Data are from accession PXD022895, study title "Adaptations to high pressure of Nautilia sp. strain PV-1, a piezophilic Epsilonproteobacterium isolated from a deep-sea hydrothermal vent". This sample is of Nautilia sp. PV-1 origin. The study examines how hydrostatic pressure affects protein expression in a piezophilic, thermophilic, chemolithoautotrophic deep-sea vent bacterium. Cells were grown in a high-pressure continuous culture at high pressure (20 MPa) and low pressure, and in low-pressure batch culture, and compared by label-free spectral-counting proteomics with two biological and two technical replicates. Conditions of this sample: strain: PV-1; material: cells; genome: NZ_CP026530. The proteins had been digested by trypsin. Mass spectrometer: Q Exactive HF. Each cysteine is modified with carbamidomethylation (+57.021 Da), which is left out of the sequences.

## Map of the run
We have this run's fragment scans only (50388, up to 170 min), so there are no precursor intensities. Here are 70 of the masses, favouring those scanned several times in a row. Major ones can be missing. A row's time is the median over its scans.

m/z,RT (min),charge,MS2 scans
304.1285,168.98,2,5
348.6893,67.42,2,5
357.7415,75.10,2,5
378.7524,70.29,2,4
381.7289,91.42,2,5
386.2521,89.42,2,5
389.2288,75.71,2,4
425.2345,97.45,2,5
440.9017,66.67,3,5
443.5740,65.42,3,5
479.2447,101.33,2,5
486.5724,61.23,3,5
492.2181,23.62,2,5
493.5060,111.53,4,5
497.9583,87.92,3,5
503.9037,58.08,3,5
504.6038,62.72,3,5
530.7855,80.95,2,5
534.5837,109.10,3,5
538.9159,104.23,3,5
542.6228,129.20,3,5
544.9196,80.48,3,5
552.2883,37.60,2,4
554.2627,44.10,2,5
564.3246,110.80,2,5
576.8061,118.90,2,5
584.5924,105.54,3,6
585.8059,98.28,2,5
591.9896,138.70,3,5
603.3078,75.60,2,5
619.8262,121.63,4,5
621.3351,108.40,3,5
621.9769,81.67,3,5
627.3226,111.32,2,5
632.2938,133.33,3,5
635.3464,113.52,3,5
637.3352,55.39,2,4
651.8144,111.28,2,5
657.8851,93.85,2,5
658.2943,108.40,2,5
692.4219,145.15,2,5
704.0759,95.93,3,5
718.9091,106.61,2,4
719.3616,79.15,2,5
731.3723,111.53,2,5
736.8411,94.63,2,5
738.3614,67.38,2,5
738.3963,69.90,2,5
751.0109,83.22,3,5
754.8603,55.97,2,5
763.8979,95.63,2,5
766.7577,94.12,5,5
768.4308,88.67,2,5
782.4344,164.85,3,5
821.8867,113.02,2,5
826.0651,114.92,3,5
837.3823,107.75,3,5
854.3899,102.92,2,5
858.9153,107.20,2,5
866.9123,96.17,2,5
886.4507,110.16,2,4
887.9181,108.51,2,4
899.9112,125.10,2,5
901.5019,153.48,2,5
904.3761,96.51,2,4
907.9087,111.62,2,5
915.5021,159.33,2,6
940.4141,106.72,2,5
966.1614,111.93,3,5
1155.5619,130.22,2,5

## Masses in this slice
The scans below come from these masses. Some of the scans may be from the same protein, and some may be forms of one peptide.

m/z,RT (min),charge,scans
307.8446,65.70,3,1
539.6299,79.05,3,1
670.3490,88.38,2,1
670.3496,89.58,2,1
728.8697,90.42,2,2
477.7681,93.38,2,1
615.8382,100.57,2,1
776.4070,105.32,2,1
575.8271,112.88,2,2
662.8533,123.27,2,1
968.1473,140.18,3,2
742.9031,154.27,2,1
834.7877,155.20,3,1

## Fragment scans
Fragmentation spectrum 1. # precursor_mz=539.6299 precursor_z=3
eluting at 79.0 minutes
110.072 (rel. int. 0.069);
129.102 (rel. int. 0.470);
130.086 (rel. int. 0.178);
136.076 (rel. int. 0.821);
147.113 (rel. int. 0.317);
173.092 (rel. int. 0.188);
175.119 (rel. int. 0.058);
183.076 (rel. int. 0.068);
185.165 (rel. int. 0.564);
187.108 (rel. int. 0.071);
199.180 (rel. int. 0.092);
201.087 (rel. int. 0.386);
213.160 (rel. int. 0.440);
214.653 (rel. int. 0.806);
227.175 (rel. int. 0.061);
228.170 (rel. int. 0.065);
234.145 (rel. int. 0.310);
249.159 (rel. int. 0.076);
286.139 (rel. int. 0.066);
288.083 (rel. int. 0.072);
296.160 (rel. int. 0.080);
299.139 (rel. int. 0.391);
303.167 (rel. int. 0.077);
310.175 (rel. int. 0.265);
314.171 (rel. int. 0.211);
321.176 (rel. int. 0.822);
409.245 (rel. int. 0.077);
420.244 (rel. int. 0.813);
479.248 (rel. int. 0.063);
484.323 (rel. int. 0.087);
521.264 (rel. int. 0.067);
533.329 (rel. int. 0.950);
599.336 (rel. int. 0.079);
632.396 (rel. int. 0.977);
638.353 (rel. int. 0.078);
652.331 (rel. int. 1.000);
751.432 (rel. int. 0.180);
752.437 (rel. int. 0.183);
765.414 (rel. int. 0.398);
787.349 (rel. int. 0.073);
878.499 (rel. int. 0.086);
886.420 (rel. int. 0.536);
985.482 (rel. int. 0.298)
Ion assignments: 147.113: y1 | 234.145: y2 | 321.176: y3 | 420.244: y4 | 533.329: y5 | 632.396: y6 | 228.170: b2 | 599.336: b5 | 886.420: b8 | 985.482: b9 | 129.102: y1-H2O | 130.086: y1-NH3 | 303.167: y3-H2O | 638.353: b6-H2O | 185.165: int(VI-CO) | 187.108: int(VS) | 213.160: int(VI) | 286.139: int(LGD) | 288.083: int(GDD) | 314.171: int(DVV)
Proposed sequence: VKEELGDDVVIVSSK
Certainty: 99%

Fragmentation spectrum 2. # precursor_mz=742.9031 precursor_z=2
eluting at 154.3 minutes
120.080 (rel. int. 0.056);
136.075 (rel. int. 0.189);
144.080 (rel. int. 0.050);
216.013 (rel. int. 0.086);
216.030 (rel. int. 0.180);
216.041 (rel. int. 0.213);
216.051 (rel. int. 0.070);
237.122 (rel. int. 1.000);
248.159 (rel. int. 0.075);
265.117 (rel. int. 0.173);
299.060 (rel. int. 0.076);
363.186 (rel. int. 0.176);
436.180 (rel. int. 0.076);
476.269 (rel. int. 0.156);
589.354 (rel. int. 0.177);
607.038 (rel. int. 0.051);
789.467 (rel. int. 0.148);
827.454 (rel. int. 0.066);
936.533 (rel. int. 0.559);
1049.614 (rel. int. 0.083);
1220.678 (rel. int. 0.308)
Ion assignments: 248.159: y2 | 363.186: y3 | 476.269: y4 | 589.354: y5 | 789.467: y7 | 936.533: y8 | 1049.614: y9 | 1220.678: y11 | 265.117: b2 | 436.180: b4 | 237.122: a2 | 120.080: imm F | 136.075: imm Y
Proposed sequence: TYGNIFSLLLDTK
Certainty: 99%

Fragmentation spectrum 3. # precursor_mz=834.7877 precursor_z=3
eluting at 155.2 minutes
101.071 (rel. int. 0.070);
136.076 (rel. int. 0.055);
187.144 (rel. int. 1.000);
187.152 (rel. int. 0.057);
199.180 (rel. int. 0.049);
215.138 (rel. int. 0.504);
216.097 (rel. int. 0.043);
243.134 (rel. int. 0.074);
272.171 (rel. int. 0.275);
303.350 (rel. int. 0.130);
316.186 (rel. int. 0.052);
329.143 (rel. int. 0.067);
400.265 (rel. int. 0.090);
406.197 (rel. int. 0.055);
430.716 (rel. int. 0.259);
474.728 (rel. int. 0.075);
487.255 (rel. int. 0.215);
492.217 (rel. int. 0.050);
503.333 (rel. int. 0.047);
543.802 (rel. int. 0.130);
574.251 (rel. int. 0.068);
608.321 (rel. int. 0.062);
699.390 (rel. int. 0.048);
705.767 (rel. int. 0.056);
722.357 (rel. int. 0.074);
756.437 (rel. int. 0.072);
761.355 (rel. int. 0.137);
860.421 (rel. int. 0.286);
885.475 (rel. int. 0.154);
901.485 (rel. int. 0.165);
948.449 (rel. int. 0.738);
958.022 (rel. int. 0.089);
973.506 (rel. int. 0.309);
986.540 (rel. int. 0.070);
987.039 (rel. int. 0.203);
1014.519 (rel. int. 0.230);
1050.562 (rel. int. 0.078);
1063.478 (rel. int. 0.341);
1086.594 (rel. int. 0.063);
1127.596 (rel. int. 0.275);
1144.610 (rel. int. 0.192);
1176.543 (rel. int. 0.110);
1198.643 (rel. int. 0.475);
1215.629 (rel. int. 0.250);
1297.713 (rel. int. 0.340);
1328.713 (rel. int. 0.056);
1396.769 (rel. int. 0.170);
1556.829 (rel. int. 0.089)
Ion assignments: 272.171: y2 | 400.265: y3 | 756.437: y6 | 885.475: y7 | 1014.519: y8 | 1127.596: y9 | 1198.643: y10 | 1297.713: y11 | 1396.769: y12 | 901.485: y15^2 | 958.022: y16^2 | 986.540: y17^2 | 1050.562: y18^2 | 1144.610: y20^2 | 215.138: b2 | 316.186: b3 | 187.144: a2 | 216.097: int(SQ) | 243.134: int(EI) | 406.197: int(LYE) | 101.071: imm Q | 136.076: imm Y
Proposed sequence: TLTSQGLYEIVVAIEEENIKPR
Certainty: 99%

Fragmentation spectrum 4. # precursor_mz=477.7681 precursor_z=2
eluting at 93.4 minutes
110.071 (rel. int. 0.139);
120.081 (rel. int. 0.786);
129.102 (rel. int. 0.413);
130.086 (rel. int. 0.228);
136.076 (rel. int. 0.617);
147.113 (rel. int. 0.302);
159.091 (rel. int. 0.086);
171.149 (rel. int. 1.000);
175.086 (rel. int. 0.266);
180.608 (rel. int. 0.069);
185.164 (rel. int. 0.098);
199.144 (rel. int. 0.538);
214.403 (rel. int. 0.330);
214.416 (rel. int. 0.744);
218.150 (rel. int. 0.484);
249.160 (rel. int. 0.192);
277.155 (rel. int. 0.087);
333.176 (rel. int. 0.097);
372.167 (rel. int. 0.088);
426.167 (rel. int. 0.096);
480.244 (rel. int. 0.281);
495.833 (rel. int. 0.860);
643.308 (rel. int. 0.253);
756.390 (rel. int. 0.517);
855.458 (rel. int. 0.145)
Ion assignments: 147.113: y1 | 218.150: y2 | 333.176: y3 | 480.244: y4 | 643.308: y5 | 756.390: y6 | 855.458: y7 | 199.144: b2 | 129.102: y1-H2O | 130.086: y1-NH3 | 171.149: a2 | 249.160: int(IY-CO) | 277.155: int(IY) | 426.167: int(YFD) | 120.081: imm F | 136.076: imm Y
Proposed sequence: VVIYFDAK
Certainty: 99%

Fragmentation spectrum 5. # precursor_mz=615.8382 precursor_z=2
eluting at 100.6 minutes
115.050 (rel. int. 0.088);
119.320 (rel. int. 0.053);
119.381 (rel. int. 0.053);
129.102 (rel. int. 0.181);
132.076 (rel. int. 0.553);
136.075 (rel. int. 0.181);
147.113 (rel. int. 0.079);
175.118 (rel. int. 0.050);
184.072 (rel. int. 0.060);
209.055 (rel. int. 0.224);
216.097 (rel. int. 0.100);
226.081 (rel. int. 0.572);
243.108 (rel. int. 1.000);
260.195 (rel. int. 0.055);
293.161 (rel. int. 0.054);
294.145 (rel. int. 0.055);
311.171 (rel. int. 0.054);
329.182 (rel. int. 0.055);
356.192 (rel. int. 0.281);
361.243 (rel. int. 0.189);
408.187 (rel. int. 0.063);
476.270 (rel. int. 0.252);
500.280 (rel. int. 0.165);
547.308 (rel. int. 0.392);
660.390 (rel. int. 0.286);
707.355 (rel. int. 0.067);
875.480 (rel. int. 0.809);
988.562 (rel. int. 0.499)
Ion assignments: 147.113: y1 | 260.195: y2 | 361.243: y3 | 476.270: y4 | 547.308: y5 | 660.390: y6 | 875.480: y8 | 988.562: y9 | 243.108: b2 | 356.192: b3 | 129.102: y1-H2O | 226.081: b2-NH3 | 216.097: int(SQ) | 311.171: int(QIS-H2O) | 329.182: int(QIS)
Proposed sequence: NQISQIADTLK
Certainty: 99%

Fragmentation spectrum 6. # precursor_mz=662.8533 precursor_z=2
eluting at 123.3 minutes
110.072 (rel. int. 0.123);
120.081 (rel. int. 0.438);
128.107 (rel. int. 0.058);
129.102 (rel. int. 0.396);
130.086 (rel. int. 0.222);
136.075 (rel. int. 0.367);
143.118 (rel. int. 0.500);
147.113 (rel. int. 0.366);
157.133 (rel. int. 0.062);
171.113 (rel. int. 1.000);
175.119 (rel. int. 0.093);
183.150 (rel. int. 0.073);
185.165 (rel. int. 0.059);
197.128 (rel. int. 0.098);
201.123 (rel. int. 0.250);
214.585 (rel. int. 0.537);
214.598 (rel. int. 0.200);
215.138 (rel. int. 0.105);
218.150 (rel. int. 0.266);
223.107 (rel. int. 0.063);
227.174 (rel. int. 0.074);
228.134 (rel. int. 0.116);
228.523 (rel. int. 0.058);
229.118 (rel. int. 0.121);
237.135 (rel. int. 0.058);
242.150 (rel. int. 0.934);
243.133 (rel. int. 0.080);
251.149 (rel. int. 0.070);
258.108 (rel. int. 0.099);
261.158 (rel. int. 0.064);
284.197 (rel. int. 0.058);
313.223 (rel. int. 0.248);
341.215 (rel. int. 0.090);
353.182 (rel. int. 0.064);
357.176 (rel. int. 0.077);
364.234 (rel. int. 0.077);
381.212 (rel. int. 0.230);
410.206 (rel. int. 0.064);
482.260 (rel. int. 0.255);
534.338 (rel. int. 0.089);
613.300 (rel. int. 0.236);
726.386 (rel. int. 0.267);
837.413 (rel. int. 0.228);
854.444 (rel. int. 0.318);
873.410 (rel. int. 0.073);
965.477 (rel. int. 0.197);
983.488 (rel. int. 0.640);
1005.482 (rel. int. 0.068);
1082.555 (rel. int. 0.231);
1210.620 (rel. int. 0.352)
Ion assignments: 147.113: y1 | 218.150: y2 | 381.212: y3 | 482.260: y4 | 613.300: y5 | 726.386: y6 | 854.444: y7 | 983.488: y8 | 1082.555: y9 | 1210.620: y11 | 171.113: b2 | 242.150: b3 | 341.215: b4 | 129.102: y1-H2O | 130.086: y1-NH3 | 201.123: y2-NH3 | 837.413: y7-NH3 | 965.477: y8-H2O | 143.118: a2 | 313.223: a4 | 228.134: int(GAV) | 229.118: int(VE) | 258.108: int(EQ) | 357.176: int(VEQ) | 136.075: imm Y
Proposed sequence: IGAVEQLMTYAK at M+1
Certainty: 99%

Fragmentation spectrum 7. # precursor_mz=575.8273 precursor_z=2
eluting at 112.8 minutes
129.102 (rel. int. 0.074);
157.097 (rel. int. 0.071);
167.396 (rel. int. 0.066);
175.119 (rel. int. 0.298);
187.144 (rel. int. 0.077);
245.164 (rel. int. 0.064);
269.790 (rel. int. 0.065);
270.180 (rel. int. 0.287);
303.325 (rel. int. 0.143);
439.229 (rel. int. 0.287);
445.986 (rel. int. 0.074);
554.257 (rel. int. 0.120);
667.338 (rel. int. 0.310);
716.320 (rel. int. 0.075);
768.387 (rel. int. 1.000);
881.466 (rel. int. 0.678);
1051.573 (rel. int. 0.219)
Ion assignments: 175.119: y1 | 439.229: y3 | 554.257: y4 | 667.338: y5 | 768.387: y6 | 881.466: y7 | 1051.573: y9 | 157.097: b2 | 270.180: b3 | 129.102: a2
Proposed sequence: VGIITLDTYR
Certainty: 99%

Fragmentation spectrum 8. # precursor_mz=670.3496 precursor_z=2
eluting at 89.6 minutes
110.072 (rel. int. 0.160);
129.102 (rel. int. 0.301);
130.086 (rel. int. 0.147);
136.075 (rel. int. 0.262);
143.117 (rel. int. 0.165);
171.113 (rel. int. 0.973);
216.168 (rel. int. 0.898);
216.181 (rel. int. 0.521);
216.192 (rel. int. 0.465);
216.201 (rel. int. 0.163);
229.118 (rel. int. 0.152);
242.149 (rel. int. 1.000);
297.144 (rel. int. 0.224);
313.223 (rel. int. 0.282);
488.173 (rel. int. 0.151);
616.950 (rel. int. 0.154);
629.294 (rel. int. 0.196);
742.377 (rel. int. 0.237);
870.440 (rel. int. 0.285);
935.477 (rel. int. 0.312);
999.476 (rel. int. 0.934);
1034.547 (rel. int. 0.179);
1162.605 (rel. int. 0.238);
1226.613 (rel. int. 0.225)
Ion assignments: 629.294: y5 | 742.377: y6 | 870.440: y7 | 999.476: y8 | 1226.613: y11 | 171.113: b2 | 242.149: b3 | 129.102: y1-H2O | 130.086: y1-NH3 | 935.477: y8-CH4SO | 1034.547: y9-CH4SO | 1162.605: y11-CH4SO | 143.117: a2 | 229.118: int(VE) | 136.075: imm Y
Proposed sequence: IGAVEQLM(+15.99)TYAK
Certainty: 99%

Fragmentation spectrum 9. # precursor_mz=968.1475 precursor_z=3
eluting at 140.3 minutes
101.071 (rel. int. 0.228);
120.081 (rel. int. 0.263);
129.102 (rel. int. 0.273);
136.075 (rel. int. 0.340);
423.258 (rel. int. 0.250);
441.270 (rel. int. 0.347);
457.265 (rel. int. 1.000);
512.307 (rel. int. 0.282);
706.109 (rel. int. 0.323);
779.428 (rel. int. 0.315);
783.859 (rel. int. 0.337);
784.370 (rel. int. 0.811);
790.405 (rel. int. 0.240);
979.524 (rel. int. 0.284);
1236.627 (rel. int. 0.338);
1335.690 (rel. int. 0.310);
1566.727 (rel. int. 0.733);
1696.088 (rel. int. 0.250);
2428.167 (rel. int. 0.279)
Ion assignments: 779.428: y7 | 1566.727: y14 | 783.859: y14^2 | 979.524: b9 | 1236.627: b11 | 1335.690: b12 | 129.102: y1-H2O | 101.071: imm Q | 120.081: imm F | 136.075: imm Y
Proposed sequence: KPVSYFSIGQEVPDDLM(+15.99)EAGADYLLK at M+1
Certainty: 60%
Alternative assignments: something else (prob. 40%)

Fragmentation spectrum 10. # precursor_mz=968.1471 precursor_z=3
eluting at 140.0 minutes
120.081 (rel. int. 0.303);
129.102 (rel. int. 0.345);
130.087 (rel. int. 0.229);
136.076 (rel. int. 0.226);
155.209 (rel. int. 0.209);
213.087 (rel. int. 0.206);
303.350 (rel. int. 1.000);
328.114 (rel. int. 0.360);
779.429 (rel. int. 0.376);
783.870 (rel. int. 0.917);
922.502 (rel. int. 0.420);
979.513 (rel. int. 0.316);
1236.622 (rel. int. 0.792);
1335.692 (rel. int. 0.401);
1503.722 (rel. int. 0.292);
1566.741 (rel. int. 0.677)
Ion assignments: 779.429: y7 | 1566.741: y14 | 783.870: y14^2 | 922.502: b8 | 1236.622: b11 | 1335.692: b12 | 129.102: y1-H2O | 130.087: y1-NH3 | 213.087: int(PD) | 328.114: int(PDD) | 120.081: imm F | 136.076: imm Y
Proposed sequence: KPVSYFSIGQEVPDDLM(+15.99)EAGADYLLK at M+1
Certainty: 60%
Alternative assignments: something else (prob. 40%)

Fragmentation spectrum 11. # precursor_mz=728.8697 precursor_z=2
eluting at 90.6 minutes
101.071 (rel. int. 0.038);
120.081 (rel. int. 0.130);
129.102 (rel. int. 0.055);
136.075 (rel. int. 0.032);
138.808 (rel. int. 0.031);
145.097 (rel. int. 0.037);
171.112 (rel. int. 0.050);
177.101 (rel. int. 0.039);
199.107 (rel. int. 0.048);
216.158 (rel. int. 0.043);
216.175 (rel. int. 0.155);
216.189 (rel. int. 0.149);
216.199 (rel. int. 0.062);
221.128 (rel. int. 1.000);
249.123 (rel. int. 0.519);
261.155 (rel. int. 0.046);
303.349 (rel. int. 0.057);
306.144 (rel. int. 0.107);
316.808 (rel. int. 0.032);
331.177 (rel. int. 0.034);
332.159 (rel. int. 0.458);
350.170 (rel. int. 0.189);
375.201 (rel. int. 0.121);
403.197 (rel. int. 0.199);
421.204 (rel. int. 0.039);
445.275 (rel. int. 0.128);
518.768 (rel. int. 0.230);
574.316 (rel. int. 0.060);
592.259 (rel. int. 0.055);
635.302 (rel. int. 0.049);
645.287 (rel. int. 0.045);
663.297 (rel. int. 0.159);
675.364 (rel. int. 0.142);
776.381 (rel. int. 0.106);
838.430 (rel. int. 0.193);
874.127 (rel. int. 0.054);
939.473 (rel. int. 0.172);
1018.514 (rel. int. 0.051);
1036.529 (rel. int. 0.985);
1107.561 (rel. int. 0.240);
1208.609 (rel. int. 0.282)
Ion assignments: 261.155: y2 | 445.275: y4 | 574.316: y5 | 675.364: y6 | 838.430: y7 | 939.473: y8 | 1036.529: y9 | 518.768: y9^2 | 1107.561: y10 | 1208.609: y11 | 249.123: b2 | 350.170: b3 | 421.204: b4 | 129.102: y1-H2O | 1018.514: y9-H2O | 332.159: b3-H2O | 403.197: b4-H2O | 221.128: a2 | 171.112: int(PT-CO) | 199.107: int(PT) | 592.259: int(PTYTE) | 663.297: int(PTYTEA) | 120.081: imm F | 136.075: imm Y
Proposed sequence: TFTAPTYTEALNK
Certainty: 99%

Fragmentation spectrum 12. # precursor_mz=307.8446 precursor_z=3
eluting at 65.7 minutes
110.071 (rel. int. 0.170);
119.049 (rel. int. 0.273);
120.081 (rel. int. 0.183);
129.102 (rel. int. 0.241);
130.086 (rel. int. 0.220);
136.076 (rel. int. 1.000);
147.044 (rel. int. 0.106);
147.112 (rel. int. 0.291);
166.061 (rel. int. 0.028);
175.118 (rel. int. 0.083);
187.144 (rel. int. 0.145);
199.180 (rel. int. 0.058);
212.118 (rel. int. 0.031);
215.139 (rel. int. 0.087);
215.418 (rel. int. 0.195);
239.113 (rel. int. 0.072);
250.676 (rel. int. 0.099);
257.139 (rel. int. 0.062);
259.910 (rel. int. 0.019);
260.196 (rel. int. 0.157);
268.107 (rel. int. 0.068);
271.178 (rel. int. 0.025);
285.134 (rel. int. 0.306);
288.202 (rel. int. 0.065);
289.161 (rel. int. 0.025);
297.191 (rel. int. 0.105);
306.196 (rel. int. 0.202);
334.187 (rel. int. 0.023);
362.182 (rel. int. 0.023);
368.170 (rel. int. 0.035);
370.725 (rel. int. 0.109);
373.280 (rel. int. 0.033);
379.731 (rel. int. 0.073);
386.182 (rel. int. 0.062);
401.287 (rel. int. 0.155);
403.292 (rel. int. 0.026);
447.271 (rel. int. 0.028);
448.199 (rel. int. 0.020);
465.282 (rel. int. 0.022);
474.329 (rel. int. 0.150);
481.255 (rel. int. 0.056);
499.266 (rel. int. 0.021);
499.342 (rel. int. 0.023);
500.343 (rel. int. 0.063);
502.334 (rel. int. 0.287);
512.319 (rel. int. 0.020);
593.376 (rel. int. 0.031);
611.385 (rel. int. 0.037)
Ion assignments: 147.112: y1 | 260.196: y2 | 373.280: y3 | 187.144: y3^2 | 474.329: y4 | 611.385: y5 | 306.196: y5^2 | 379.731: y6^2 | 448.199: b3 | 129.102: y1-H2O | 130.086: y1-NH3 | 593.376: y5-H2O | 297.191: y5-H2O^2 | 370.725: y6-H2O^2 | 215.139: int(TL) | 239.113: int(HT) | 257.139: int(FH-CO) | 285.134: int(FH) | 368.170: int(FHT-H2O) | 386.182: int(FHT) | 465.282: int(HTLL) | 499.266: int(FHTL) | 110.071: imm H | 120.081: imm F | 136.076: imm Y
Proposed sequence: YFHTLLK
Certainty: 99%

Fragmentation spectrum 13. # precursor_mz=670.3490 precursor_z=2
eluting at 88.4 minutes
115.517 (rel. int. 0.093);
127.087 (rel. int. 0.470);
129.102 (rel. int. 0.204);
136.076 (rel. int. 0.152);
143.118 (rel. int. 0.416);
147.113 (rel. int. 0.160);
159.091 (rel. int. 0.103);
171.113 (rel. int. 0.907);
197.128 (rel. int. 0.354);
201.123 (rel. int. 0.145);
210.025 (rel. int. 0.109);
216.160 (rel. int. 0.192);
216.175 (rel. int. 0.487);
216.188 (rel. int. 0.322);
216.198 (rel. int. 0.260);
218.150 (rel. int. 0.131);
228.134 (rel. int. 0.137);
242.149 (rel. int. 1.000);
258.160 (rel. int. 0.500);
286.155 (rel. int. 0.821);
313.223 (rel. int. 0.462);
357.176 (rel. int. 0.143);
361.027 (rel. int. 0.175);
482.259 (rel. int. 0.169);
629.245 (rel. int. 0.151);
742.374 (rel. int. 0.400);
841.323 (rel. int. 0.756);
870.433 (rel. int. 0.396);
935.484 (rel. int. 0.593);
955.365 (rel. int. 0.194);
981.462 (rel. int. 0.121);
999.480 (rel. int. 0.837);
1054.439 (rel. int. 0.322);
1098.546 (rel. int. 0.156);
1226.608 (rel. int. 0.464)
The same precursor as scan 8. Shared peaks include that scan's b2, b3, y6, y7, y8 and y11.
Ion assignments: 147.113: y1 | 218.150: y2 | 482.259: y4 | 742.374: y6 | 870.433: y7 | 999.480: y8 | 1098.546: y9 | 1226.608: y11 | 171.113: b2 | 242.149: b3 | 129.102: y1-H2O | 201.123: y2-NH3 | 935.484: y8-CH4SO | 981.462: y8-H2O | 143.118: a2 | 228.134: int(GAV) | 357.176: int(VEQ) | 136.076: imm Y
Proposed sequence: IGAVEQLM(+15.99)TYAK
Certainty: 99%

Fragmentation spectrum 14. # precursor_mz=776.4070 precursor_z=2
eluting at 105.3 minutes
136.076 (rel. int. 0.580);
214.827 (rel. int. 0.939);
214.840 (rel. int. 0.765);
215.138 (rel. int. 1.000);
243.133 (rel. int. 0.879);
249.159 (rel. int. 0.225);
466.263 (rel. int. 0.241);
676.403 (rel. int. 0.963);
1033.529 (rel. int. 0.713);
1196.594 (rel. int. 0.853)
Ion assignments: 466.263: y4 | 676.403: y6 | 1033.529: y9 | 1196.594: y10 | 243.133: b2 | 215.138: a2 | 136.076: imm Y
Proposed sequence: ELIYNNEPIGYVK
Certainty: 90%

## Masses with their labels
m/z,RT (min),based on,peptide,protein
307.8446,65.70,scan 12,YFHTLLK,Flagellar biosynthesis protein FlhF (B9L5V5)
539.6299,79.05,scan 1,VKEELGDDVVIVSSK,Flagellar biosynthesis protein FlhF (B9L5V5)
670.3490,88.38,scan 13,IGAVEQLM(+15.99)TYAK,Flagellar biosynthesis protein FlhF (B9L5V5)
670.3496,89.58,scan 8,IGAVEQLM(+15.99)TYAK,Flagellar biosynthesis protein FlhF (B9L5V5)
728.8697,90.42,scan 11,TFTAPTYTEALNK,Flagellar biosynthesis protein FlhF (B9L5V5)
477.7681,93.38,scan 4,VVIYFDAK,AMIN domain-containing protein (B9L7U5)
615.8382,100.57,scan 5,NQISQIADTLK,Flagellar biosynthesis protein FlhF (B9L5V5)
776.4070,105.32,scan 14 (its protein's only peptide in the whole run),ELIYNNEPIGYVK,Bacterial signal domain protein (B9L9S3) (rests on one peptide)
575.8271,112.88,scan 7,VGIITLDTYR,Flagellar biosynthesis protein FlhF (B9L5V5)
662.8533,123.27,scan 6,IGAVEQLMTYAK at M+1,Flagellar biosynthesis protein FlhF (B9L5V5)
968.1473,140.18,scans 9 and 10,KPVSYFSIGQEVPDDLM(+15.99)EAGADYLLK at M+1 (uncertain),"Flagellar biosynthesis protein FlhF (B9L5V5), if the peptide is right"
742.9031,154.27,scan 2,TYGNIFSLLLDTK,Flagellar biosynthesis protein FlhF (B9L5V5)
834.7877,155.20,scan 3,TLTSQGLYEIVVAIEEENIKPR,Flagellar biosynthesis protein FlhF (B9L5V5)

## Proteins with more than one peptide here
- Scans 1, 2, 3, 5, 6, 7, 8, 11, 12 and 13: 8 peptides of Flagellar biosynthesis protein FlhF (NAMH_1350, B9L5V5, Nautilia profundicola). These scans cover residues 5-32, 38-59, 122-132, 195-201, 251-272 and 370-382 of its 416 residues. Scans 9 and 10 may belong here too.